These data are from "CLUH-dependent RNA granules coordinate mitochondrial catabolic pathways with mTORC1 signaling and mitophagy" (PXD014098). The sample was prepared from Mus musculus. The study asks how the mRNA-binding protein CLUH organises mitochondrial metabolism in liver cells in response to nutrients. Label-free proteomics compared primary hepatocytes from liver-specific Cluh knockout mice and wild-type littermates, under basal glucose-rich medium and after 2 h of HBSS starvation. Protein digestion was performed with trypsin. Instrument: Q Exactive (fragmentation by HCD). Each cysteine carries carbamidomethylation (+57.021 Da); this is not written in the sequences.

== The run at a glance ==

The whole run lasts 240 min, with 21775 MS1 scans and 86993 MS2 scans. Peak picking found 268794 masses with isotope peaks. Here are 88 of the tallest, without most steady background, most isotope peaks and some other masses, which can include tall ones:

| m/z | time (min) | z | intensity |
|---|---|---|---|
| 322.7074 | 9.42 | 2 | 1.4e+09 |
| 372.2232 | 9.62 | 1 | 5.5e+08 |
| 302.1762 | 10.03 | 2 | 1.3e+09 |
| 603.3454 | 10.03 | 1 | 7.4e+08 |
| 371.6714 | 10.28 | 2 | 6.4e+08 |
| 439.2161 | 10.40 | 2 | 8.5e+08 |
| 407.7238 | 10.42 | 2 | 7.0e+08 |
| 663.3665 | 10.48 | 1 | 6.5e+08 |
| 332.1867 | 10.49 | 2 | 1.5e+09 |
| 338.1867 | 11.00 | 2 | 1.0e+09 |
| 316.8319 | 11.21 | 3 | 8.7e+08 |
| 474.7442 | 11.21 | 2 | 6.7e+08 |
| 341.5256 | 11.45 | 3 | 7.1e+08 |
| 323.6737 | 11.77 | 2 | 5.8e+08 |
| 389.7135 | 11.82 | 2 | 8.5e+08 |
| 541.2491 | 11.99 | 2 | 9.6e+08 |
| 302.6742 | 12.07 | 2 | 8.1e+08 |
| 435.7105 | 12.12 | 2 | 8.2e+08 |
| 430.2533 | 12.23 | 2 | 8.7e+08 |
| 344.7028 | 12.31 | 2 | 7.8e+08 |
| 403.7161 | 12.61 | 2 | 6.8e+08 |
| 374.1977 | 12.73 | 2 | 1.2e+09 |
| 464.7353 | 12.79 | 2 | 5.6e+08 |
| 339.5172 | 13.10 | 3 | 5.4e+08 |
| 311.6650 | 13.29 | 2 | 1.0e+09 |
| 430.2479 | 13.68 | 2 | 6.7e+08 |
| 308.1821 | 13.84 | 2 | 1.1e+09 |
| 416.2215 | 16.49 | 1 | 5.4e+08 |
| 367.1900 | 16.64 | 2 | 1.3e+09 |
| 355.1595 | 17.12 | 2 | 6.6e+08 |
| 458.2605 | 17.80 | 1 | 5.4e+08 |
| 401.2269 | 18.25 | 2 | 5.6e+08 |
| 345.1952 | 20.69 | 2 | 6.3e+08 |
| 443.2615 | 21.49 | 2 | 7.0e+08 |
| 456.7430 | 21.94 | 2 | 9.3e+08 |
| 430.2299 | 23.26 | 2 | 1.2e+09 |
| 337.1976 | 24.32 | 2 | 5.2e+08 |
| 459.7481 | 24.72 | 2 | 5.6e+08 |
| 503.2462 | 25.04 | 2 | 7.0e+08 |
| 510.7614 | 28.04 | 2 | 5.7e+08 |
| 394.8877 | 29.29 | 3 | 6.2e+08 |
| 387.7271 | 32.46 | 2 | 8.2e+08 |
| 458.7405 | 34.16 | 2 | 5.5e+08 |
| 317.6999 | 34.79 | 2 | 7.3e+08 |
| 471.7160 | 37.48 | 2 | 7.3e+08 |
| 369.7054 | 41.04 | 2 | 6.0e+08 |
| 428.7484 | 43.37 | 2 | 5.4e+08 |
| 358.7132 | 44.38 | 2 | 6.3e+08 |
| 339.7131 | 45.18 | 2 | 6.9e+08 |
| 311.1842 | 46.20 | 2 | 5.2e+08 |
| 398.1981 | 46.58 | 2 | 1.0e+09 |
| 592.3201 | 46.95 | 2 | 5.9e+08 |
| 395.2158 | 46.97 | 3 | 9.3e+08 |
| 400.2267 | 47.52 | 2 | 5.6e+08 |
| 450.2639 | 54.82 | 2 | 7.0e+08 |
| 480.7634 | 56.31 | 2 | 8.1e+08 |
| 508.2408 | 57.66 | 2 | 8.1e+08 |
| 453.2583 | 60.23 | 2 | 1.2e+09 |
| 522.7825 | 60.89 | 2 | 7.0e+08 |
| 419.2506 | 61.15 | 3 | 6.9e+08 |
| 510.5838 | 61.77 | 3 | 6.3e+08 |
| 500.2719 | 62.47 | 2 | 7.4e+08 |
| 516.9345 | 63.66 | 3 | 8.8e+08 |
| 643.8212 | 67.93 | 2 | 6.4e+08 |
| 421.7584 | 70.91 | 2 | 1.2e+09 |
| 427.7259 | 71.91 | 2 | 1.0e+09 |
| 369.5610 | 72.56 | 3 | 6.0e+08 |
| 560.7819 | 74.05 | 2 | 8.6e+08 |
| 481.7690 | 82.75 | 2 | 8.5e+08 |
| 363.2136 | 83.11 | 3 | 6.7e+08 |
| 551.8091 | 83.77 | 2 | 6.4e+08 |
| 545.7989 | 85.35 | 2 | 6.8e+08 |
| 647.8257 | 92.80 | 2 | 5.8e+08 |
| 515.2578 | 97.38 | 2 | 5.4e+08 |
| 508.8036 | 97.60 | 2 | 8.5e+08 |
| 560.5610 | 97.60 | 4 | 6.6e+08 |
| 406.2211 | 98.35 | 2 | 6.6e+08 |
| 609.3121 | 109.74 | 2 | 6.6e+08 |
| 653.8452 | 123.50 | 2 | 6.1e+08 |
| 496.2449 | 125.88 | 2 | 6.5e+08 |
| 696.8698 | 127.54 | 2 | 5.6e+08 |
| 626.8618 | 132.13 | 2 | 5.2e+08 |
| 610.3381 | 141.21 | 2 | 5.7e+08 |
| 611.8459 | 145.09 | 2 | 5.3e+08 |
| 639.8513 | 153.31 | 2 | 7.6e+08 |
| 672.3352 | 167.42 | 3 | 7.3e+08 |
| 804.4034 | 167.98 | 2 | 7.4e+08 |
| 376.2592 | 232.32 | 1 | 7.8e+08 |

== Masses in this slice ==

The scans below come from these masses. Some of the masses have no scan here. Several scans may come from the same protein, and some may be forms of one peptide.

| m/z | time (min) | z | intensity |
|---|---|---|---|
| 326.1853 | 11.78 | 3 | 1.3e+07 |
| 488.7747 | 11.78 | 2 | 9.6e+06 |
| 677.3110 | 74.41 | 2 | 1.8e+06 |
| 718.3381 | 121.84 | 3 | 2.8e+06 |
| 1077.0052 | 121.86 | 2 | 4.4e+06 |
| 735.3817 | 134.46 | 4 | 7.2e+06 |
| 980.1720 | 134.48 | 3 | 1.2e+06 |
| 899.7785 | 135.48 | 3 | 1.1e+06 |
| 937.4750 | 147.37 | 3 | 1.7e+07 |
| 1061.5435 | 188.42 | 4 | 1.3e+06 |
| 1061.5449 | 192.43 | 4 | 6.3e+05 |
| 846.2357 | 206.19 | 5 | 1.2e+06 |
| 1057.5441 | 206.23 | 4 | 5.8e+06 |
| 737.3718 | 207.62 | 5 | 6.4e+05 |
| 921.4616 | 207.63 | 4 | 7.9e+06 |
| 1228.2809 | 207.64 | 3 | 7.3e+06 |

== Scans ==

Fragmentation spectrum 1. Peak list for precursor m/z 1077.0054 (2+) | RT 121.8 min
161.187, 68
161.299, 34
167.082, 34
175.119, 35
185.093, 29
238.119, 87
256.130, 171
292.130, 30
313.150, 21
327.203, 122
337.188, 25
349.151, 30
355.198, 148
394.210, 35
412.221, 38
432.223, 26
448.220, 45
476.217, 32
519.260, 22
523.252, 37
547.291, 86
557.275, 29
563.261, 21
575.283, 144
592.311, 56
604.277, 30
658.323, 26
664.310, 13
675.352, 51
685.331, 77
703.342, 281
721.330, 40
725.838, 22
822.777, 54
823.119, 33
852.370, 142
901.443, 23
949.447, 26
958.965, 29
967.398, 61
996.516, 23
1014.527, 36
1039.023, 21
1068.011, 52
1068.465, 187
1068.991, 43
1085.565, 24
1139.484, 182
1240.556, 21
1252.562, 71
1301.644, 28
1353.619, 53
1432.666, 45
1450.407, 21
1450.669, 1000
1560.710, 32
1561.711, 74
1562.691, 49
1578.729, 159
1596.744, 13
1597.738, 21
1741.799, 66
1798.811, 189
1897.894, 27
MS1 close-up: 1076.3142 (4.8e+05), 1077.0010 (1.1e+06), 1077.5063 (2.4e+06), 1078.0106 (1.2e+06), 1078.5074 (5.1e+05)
Putative peptide: PSAVGYQPTLATDMGTMQER 0.99
Labelled peaks: 167.082 = b2-H2O; 175.119 = y1; 185.093 = b2; 238.119 = b3-H2O; 256.130 = b3; 292.130 = internal YQ; 327.203 = a4; 337.188 = b4-H2O; 349.151 = internal GYQ; 355.198 = b4; 394.210 = b5-H2O; 412.221 = b5; 432.223 = y3; 448.220 = internal VGYQ; 547.291 = a6; 557.275 = b6-H2O; 563.261 = y4; 575.283 = b6; 664.310 = y5; 675.352 = a7; 685.331 = b7-H2O; 703.342 = b7; 721.330 = y6; 725.838 = y13^2; 852.370 = y7; 901.443 = b9; 949.447 = y17^2; 967.398 = y8; 996.516 = b10-H2O; 1014.527 = b10; 1085.565 = b11; 1139.484 = y10; 1252.562 = y11; 1301.644 = b13; 1353.619 = y12; 1450.669 = y13; 1560.710 = y14-H2O; 1561.711 = y14-NH3; 1578.729 = y14; 1741.799 = y15; 1798.811 = y16; 1897.894 = y17

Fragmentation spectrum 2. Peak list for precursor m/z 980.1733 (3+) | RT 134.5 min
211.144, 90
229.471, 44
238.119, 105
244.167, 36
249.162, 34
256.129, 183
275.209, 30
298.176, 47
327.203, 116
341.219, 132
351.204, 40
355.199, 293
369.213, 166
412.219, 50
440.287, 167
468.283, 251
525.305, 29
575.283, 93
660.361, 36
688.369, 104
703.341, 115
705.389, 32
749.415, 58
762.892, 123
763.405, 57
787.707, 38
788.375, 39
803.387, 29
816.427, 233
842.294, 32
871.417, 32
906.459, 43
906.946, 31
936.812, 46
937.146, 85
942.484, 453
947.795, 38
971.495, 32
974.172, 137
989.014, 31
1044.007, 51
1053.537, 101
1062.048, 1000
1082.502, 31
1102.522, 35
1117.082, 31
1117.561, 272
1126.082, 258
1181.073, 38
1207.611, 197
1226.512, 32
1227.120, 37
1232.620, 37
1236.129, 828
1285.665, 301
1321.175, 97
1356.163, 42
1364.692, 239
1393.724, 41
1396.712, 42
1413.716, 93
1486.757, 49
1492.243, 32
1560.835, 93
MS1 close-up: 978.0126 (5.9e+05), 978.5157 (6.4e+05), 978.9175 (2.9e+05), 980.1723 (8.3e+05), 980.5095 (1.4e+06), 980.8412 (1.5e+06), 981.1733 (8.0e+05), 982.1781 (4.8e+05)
Putative peptide: IPSAVGYQPTLATDMGTMQERITTTKK 0.99
Labelled peaks: 211.144 = b2; 238.119 = internal PSA-H2O; 256.129 = internal PSA; 275.209 = y2; 298.176 = b3; 341.219 = a4; 351.204 = b4-H2O; 355.199 = internal PSAV; 369.213 = b4; 412.219 = internal PSAVG; 440.287 = a5; 468.283 = b5; 525.305 = b6; 575.283 = internal PSAVGY; 660.361 = y11-NH3^2; 688.369 = b7; 762.892 = y13^2; 816.427 = b8; 906.459 = y16^2; 942.484 = y26^3; 974.172 = prec-H2O^3; 1053.537 = y19-NH3^2; 1062.048 = y19^2; 1117.082 = y20-H2O^2; 1117.561 = y20-NH3^2; 1126.082 = y20^2; 1181.073 = b22^2; 1207.611 = y21^2; 1227.120 = y22-H2O^2; 1236.129 = y22^2; 1285.665 = y23^2; 1321.175 = y24^2; 1356.163 = y25-NH3^2; 1364.692 = y25^2; 1396.712 = b26^2

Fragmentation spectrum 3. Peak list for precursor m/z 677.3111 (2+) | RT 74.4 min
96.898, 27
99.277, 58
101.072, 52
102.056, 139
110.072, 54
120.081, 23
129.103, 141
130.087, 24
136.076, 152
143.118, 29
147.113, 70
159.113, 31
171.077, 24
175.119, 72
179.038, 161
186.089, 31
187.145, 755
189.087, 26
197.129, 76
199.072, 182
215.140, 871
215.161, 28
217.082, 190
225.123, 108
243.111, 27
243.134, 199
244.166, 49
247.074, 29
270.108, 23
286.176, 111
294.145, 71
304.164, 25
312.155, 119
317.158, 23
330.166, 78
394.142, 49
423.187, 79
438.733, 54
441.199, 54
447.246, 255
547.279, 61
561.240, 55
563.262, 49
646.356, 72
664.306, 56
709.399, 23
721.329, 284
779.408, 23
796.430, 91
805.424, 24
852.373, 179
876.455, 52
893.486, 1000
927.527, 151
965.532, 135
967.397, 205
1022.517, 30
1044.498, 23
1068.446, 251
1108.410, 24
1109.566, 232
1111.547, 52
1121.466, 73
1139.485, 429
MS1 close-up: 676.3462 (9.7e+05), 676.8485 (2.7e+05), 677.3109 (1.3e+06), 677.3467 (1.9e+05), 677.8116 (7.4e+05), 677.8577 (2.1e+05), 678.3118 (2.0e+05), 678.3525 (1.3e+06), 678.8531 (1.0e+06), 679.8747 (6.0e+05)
Compared with scan 1, this peptide measures about 799.39 Da lighter. The peaks in common include scan 1's y1, y4, y5, y6, y7, y8 and y10. Shifted by that mass: that scan's b10 to 215.140 (b2 here), b11 to 286.176 (b3 here).
Putative peptide: TLATDMGTMQER 0.99
Labelled peaks: 101.072 = immonium Q; 102.056 = immonium E; 175.119 = y1; 187.145 = a2; 189.087 = internal TD-CO; 197.129 = b2-H2O; 199.072 = internal TD-H2O; 215.140 = b2; 217.082 = internal TD; 247.074 = internal DM; 286.176 = b3; 304.164 = y2; 561.240 = y10-H2O^2; 563.262 = y4; 664.306 = y5; 721.329 = y6; 852.373 = y7; 967.397 = y8; 1068.446 = y9; 1121.466 = y10-H2O; 1139.485 = y10

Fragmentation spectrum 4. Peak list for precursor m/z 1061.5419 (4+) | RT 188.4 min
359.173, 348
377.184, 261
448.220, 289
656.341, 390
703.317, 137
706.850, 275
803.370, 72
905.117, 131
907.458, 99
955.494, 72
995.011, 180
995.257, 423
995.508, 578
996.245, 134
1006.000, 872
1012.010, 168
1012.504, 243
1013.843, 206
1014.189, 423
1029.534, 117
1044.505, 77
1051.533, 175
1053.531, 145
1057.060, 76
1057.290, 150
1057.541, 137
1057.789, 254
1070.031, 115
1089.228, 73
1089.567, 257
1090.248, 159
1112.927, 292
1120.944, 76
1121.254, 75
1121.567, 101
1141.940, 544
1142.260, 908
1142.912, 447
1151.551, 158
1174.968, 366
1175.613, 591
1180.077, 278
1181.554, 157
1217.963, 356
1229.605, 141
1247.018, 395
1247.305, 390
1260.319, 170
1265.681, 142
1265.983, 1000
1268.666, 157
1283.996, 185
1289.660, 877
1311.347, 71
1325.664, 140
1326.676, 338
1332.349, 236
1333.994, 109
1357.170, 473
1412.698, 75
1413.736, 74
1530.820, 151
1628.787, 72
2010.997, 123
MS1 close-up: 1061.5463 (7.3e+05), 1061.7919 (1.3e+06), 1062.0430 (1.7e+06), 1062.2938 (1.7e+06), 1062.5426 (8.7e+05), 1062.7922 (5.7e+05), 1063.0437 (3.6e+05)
Putative peptide: FTQAGSEVSALLGRIPSAVGYQPTLATDMGTM[+15.9949]QERITTTK 0.55; or FTQAGSEVSALLGRIPSAVGYQPTLATDM[+15.9949]GTMQERITTTK 0.35
Localization is not certain.
Labelled peaks under the best match: 359.173 = b3-H2O; 377.184 = b3; 448.220 = b4; 703.317 = b7-H2O; 706.850 = y12^2; 803.370 = b8-NH3; 905.117 = y25^3; 1006.000 = y18^2; 1013.843 = y28^3; 1051.533 = y29^3; 1057.290 = prec-NH3^4; 1057.541 = prec-NH3^4 isotope; 1057.789 = prec-NH3^4 2nd isotope; 1070.031 = y19^2; 1089.228 = y30^3; 1089.567 = y30^3 isotope; 1112.927 = y31^3; 1141.940 = y32^3; 1151.551 = y20^2; 1174.968 = y33^3; 1180.077 = y21^2; 1217.963 = y34^3; 1229.605 = y22^2; 1265.983 = y36^3; 1289.660 = y37^3; 1332.349 = y38^3; 1357.170 = y25^2; 1412.698 = y12; 1530.820 = b15; 1628.787 = y14; 2010.997 = y18

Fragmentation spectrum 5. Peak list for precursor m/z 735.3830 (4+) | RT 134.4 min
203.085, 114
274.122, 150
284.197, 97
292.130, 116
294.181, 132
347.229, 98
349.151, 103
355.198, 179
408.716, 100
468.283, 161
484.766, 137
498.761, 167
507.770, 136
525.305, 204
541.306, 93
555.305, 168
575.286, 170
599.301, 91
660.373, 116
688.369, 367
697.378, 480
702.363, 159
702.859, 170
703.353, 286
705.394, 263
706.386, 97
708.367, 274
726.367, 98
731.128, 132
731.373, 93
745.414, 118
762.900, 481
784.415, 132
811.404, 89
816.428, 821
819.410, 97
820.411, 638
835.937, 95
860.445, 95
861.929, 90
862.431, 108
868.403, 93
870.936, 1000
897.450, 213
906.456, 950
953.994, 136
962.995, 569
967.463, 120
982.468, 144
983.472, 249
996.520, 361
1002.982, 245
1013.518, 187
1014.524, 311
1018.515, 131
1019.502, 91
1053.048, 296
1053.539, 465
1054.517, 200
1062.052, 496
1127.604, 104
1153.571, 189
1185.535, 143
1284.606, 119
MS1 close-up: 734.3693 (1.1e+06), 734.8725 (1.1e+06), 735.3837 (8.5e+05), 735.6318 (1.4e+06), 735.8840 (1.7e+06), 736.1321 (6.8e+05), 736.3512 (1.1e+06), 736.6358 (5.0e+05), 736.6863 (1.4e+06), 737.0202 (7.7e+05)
The same neutral mass as scan 2, in a different charge state and at about the same time. The peaks in common include scan 2's b5, b6, b7, b8, y13^2, y16^2 and y19^2.
Putative peptide: IPSAVGYQPTLATDMGTMQERITTTKK 0.75; or PISAVGYQPTLATDMGTMQERITTTKK 0.15
These differ by one swap of neighbours.
Labelled peaks under the best match: 292.130 = internal YQ; 349.151 = internal GYQ; 355.198 = internal PSAV; 468.283 = b5; 525.305 = b6; 575.286 = internal PSAVGY; 599.301 = internal PTLATD; 660.373 = a7; 688.369 = b7; 697.378 = y12^2; 708.367 = y19^3; 731.128 = prec-NH3^4; 731.373 = prec-NH3^4 isotope; 762.900 = y13^2; 811.404 = y14-H2O^2; 816.428 = b8; 820.411 = y14^2; 861.929 = y15-H2O^2; 862.431 = y15-NH3^2; 870.936 = y15^2; 897.450 = y16-H2O^2; 906.456 = y16^2; 953.994 = y17-H2O^2; 962.995 = y17^2; 996.520 = b10-H2O; 1013.518 = y18^2; 1014.524 = b10; 1053.048 = y19-H2O^2; 1053.539 = y19-NH3^2; 1062.052 = y19^2; 1127.604 = b11

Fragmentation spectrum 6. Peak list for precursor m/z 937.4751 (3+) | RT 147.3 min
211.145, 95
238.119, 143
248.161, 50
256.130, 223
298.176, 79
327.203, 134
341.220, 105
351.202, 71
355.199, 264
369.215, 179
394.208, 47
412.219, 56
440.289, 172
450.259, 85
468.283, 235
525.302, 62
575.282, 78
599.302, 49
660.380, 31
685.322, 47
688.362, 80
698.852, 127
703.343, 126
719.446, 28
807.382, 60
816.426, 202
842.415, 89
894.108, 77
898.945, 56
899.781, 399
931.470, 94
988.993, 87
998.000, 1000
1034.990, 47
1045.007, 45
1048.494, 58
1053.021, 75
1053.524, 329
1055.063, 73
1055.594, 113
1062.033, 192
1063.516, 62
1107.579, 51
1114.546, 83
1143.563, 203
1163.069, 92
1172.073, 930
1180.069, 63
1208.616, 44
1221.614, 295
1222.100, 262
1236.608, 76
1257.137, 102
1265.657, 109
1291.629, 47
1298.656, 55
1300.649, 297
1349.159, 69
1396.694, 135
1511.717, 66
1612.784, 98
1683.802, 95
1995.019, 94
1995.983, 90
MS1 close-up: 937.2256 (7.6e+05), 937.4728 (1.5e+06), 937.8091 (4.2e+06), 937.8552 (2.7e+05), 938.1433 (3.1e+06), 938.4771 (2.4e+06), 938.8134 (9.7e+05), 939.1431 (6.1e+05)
Relative to scan 2, the neutral mass is about 128.09 Da lighter. Recurring here: scan 2's b2, b3, b4, b5, b6, b7 and b8. Shifted by that mass, divided by the ion's charge: scan 2's y13^2 to 698.852 (y12^2 here), y16^2 to 842.415 (y15^2 here), y19^2 to 998.000 (y18^2 here), y20^2 to 1062.033 (y19^2 here), y21^2 to 1143.563 (y20^2 here).
Putative peptide: IPSAVGYQPTLATDMGTMQERITTTK 0.99
Labelled peaks: 211.145 = b2; 238.119 = internal PSA-H2O; 248.161 = y2; 256.130 = internal PSA; 298.176 = b3; 341.220 = a4; 351.202 = b4-H2O; 355.199 = internal PSAV; 369.215 = b4; 412.219 = internal PSAVG; 440.289 = a5; 450.259 = y4; 468.283 = b5; 525.302 = b6; 575.282 = internal PSAVGY; 599.302 = internal PTLATD; 688.362 = b7; 698.852 = y12^2; 719.446 = y6; 816.426 = b8; 842.415 = y15^2; 898.945 = y16^2; 899.781 = y25^3; 931.470 = prec-H2O^3; 988.993 = y18-H2O^2; 998.000 = y18^2; 1053.021 = y19-H2O^2; 1053.524 = y19-NH3^2; 1062.033 = y19^2; 1107.579 = y9; 1143.563 = y20^2; 1163.069 = y21-H2O^2; 1172.073 = y21^2; 1208.616 = y10; 1221.614 = y22^2; 1257.137 = y23^2; 1265.657 = y11; 1291.629 = y24-H2O^2; 1300.649 = y24^2; 1349.159 = y25^2; 1396.694 = y12; 1511.717 = y13; 1612.784 = y14; 1683.802 = y15; 1995.019 = y18

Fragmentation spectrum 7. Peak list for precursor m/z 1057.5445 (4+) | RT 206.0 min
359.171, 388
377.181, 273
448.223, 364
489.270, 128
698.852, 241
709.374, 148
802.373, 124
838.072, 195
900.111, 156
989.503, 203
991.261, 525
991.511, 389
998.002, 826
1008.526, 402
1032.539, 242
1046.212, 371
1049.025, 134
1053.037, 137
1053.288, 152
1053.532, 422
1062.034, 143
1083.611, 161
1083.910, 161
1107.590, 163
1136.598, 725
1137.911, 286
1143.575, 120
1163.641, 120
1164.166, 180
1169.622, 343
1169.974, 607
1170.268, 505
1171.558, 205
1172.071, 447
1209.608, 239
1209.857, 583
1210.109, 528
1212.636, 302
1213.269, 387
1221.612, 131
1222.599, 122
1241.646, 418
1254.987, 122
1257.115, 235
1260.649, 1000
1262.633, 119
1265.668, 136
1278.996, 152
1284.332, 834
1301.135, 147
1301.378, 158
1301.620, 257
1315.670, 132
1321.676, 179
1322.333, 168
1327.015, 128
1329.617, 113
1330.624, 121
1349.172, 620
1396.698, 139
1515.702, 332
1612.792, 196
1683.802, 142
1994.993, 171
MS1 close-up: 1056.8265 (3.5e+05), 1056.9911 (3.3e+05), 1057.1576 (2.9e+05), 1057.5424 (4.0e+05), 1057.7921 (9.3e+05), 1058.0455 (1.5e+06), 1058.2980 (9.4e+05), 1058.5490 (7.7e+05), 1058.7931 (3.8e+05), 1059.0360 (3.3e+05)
Relative to scan 6, the neutral mass is about 1416.75 Da heavier. Recurring here: scan 6's y18, y18^2, y19^2, y20^2, y21^2, y22^2, y23^2 and y25^2.
Putative peptide: FTQAGSEVSALLGRIPSAVGYQPTLATDMGTMQERITTTK 0.99
Labelled peaks: 359.171 = b3-H2O; 377.181 = b3; 448.223 = b4; 698.852 = y12^2; 709.374 = b14^2; 802.373 = b8-H2O; 989.503 = y27^3; 998.002 = y18^2; 1008.526 = y28^3; 1046.212 = y29^3; 1053.288 = prec-NH3^4; 1053.532 = y19-NH3^2; 1062.034 = y19^2; 1083.910 = y30^3; 1107.590 = y9; 1136.598 = y32^3; 1143.575 = y20^2; 1169.622 = y33^3; 1172.071 = y21^2; 1212.636 = y34^3; 1221.612 = y22^2; 1241.646 = y35^3; 1257.115 = y23^2; 1260.649 = y36^3; 1265.668 = y11; 1284.332 = y37^3; 1327.015 = y38^3; 1349.172 = y25^2; 1396.698 = y12; 1612.792 = y14; 1683.802 = y15; 1994.993 = y18

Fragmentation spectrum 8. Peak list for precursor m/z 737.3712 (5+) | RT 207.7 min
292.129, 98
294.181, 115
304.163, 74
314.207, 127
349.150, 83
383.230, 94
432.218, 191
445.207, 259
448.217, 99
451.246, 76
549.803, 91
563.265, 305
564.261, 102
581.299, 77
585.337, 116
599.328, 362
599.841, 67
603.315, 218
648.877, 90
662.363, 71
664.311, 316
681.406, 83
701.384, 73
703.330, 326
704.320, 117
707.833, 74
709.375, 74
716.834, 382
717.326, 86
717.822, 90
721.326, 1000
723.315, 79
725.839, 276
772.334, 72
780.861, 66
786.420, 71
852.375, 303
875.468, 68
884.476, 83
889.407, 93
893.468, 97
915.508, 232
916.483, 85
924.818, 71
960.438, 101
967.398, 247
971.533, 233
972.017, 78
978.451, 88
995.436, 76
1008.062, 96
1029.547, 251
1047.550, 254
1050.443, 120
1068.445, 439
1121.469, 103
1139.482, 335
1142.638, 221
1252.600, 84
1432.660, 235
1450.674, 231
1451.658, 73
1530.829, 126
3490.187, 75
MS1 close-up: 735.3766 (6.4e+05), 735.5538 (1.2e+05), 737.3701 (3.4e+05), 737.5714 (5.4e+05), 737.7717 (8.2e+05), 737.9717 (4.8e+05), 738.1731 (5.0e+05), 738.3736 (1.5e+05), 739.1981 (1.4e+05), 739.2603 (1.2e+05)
Relative to scan 7, the neutral mass is about 544.33 Da lighter. The peaks in common include scan 7's b4 and b14^2. Shifted by that mass: that scan's y9 to 563.265 (y4 here), y12 to 852.375 (y7 here), y14 to 1068.445 (y9 here), y15 to 1139.482 (y10 here), y18 to 1450.674 (y13 here).
Putative peptide: FTQAGSEVSALLGRIPSAVGYQPTLATDMGTMQER 0.90
Labelled peaks: 292.129 = internal YQ; 304.163 = y2; 349.150 = internal GYQ; 383.230 = internal PTLA; 432.218 = y3; 448.217 = b4; 563.265 = y4; 664.311 = y5; 703.330 = y6-H2O; 709.375 = b14^2; 716.834 = y13-H2O^2; 717.326 = y13-NH3^2; 717.822 = y13-NH3^2 isotope; 721.326 = b7; 725.839 = y13^2; 780.861 = y14-H2O^2; 852.375 = y7; 884.476 = b18-H2O^2; 889.407 = b9-H2O; 893.468 = b18^2; 960.438 = b10-H2O; 967.398 = y8; 971.533 = b20^2; 978.451 = b10; 1050.443 = y9-H2O; 1068.445 = y9; 1121.469 = y10-H2O; 1139.482 = y10; 1432.660 = y13-H2O; 1450.674 = y13; 1530.829 = b15

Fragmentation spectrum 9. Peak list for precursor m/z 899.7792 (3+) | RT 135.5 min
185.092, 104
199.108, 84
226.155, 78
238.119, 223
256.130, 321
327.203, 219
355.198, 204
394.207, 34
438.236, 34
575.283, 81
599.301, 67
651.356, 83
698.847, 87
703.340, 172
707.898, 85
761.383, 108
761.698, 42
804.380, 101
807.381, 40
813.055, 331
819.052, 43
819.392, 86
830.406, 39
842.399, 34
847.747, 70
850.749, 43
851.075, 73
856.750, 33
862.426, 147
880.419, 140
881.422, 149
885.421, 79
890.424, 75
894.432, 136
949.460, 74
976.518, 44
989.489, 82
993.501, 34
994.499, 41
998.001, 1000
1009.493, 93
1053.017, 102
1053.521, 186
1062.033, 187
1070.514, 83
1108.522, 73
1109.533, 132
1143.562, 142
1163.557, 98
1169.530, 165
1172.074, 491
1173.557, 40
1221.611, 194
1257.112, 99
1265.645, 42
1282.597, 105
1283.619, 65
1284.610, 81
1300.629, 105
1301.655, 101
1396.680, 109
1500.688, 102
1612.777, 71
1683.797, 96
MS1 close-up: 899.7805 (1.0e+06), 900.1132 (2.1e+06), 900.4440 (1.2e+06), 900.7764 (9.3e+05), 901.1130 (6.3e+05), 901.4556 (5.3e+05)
Relative to scan 6, the neutral mass is about 113.09 Da lighter. Shared peaks include scan 6's y15^2, y18^2, y19^2, y20^2, y21^2, y22^2, y23^2 and y24^2. Shifted by that mass: that scan's b3 to 185.092 (b2 here), b4 to 256.130 (b3 here), b5 to 355.198 (b4 here), b7 to 575.283 (b6 here), b8 to 703.340 (b7 here).
Putative peptide: PSAVGYQPTLATDMGTMQERITTTK 0.99
Labelled peaks: 185.092 = b2; 199.108 = internal PT; 238.119 = b3-H2O; 256.130 = b3; 327.203 = a4; 355.198 = b4; 394.207 = b5-H2O; 575.283 = b6; 599.301 = internal PTLATD; 698.847 = y12^2; 703.340 = b7; 842.399 = y15^2; 890.424 = y16-NH3^2; 949.460 = y17^2; 989.489 = y18-NH3^2; 998.001 = y18^2; 1053.017 = y19-H2O^2; 1053.521 = y19-NH3^2; 1062.033 = y19^2; 1143.562 = y20^2; 1163.557 = y21-NH3^2; 1172.074 = y21^2; 1221.611 = y22^2; 1257.112 = y23^2; 1265.645 = y11; 1283.619 = b13-H2O; 1284.610 = b13-NH3; 1300.629 = y24^2; 1301.655 = b13; 1396.680 = y12; 1612.777 = y14; 1683.797 = y15

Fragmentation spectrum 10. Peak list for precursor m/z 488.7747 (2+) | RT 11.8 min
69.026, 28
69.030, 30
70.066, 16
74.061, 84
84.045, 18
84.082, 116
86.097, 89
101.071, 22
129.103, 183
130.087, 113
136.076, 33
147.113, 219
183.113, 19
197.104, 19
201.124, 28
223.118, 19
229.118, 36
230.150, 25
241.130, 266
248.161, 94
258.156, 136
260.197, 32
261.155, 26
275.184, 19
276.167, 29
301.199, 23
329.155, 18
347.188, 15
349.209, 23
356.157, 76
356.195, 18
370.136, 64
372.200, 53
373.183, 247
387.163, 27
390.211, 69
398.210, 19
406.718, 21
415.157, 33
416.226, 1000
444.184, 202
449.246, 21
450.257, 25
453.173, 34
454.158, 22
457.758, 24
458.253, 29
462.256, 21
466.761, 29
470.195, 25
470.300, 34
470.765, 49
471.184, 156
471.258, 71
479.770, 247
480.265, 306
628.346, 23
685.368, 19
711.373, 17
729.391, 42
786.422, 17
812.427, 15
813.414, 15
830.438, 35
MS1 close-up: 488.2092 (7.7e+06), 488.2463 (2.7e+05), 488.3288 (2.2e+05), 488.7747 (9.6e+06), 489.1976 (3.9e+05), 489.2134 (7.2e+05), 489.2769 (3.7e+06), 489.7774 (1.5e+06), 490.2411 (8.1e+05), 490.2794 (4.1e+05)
Putative peptide: QERITTTK 0.95
Labelled peaks: 74.061 = immonium T; 84.045 = immonium E-H2O; 84.082 = immonium K-NH3; 86.097 = immonium L/I; 101.071 = a1; 129.103 = y1-H2O; 130.087 = y1-NH3; 147.113 = y1; 230.150 = y2-H2O; 248.161 = y2; 349.209 = y3; 356.195 = b6-H2O^2; 406.718 = b7-H2O^2; 450.257 = y4; 479.770 = prec-H2O^2; 480.265 = prec-NH3^2; 628.346 = b5; 711.373 = b6-H2O; 729.391 = b6; 812.427 = b7-H2O; 813.414 = b7-NH3; 830.438 = b7

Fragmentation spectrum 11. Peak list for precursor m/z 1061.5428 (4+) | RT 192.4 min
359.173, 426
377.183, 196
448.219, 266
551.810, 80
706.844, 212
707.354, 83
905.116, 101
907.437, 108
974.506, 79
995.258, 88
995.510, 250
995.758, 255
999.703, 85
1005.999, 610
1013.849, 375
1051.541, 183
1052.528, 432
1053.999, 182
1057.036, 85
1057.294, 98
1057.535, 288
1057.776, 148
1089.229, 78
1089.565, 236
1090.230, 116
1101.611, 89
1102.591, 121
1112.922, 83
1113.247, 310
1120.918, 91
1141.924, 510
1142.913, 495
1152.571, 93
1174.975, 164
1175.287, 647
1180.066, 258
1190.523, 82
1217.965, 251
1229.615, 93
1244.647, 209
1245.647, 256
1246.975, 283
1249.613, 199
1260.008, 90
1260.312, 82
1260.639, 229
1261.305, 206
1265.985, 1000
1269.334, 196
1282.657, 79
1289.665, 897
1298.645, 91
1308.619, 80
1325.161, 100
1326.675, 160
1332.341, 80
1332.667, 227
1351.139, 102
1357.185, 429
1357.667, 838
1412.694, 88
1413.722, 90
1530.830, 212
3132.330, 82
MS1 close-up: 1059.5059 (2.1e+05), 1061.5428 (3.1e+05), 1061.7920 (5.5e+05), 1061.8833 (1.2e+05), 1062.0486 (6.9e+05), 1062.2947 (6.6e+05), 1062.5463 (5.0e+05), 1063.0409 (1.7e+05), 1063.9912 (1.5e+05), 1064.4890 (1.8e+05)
Against scan 7, the neutral mass is about 15.99 Da heavier. Shared peaks include scan 7's b3 and b4. Moved by the same mass, divided by the ion's charge: scan 7's y12 to 1412.694, y12^2 to 706.844, y18^2 to 1005.999, y21^2 to 1180.066, y22^2 to 1229.615.
Putative peptide: FTQAGSEVSALLGRIPSAVGYQPTLATDMGTM[+15.9949]QERITTTK 0.60; or FTQAGSEVSALLGRIPSAVGYQPTLATDM[+15.9949]GTMQERITTTK 0.30
Localization is not certain.
Labelled peaks under the best match: 359.173 = b3-H2O; 377.183 = b3; 448.219 = b4; 706.844 = y12^2; 905.116 = y25^3; 1005.999 = y18^2; 1013.849 = y28^3; 1051.541 = y29^3; 1057.036 = prec-H2O^4; 1057.294 = prec-NH3^4; 1089.229 = y30^3; 1089.565 = y30^3 isotope; 1112.922 = y31^3; 1141.924 = y32^3; 1180.066 = y21^2; 1217.965 = y34^3; 1229.615 = y22^2; 1246.975 = y35^3; 1265.985 = y36^3; 1289.665 = y37^3; 1308.619 = y24^2; 1325.161 = y25-CH4SO^2; 1332.341 = y38^3; 1332.667 = b38^3; 1357.185 = y25^2; 1412.694 = y12; 1413.722 = y26^2; 1530.830 = b15

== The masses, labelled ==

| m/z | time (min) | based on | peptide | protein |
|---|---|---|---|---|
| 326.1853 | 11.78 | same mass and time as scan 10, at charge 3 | QERITTTK | Atp5f1b |
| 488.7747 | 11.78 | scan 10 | QERITTTK | Atp5f1b |
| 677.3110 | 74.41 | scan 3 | TLATDMGTMQER | Atp5f1b |
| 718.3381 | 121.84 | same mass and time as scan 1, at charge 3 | PSAVGYQPTLATDMGTMQER | Atp5f1b |
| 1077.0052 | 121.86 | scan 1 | PSAVGYQPTLATDMGTMQER | Atp5f1b |
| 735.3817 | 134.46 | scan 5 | IPSAVGYQPTLATDMGTMQERITTTKK (uncertain) | Atp5f1b, if the peptide is right |
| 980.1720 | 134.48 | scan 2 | IPSAVGYQPTLATDMGTMQERITTTKK | Atp5f1b |
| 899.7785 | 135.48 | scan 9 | PSAVGYQPTLATDMGTMQERITTTK | Atp5f1b |
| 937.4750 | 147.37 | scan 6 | IPSAVGYQPTLATDMGTMQERITTTK | Atp5f1b |
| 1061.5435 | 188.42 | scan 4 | FTQAGSEVSALLGRIPSAVGYQPTLATDMGTM[+15.9949]QERITTTK (site uncertain) | Atp5f1b |
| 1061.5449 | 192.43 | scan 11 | FTQAGSEVSALLGRIPSAVGYQPTLATDMGTM[+15.9949]QERITTTK (site uncertain) | Atp5f1b |
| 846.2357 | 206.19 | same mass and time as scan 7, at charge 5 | FTQAGSEVSALLGRIPSAVGYQPTLATDMGTMQERITTTK | Atp5f1b |
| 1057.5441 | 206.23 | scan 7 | FTQAGSEVSALLGRIPSAVGYQPTLATDMGTMQERITTTK | Atp5f1b |
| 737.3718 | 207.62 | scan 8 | FTQAGSEVSALLGRIPSAVGYQPTLATDMGTMQER | Atp5f1b |
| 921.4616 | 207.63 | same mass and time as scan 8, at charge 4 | FTQAGSEVSALLGRIPSAVGYQPTLATDMGTMQER | Atp5f1b |
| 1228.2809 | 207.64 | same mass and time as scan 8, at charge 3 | FTQAGSEVSALLGRIPSAVGYQPTLATDMGTMQER | Atp5f1b |

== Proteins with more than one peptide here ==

- Scans 1, 2, 3, 4, 6, 7, 8, 9, 10 and 11: 8 peptides of ATP synthase F(1) complex catalytic subunit beta, mitochondrial (Atp5f1b, P56480). These scans cover residues 311-351 of its 529 residues. Scan 5 may belong here too.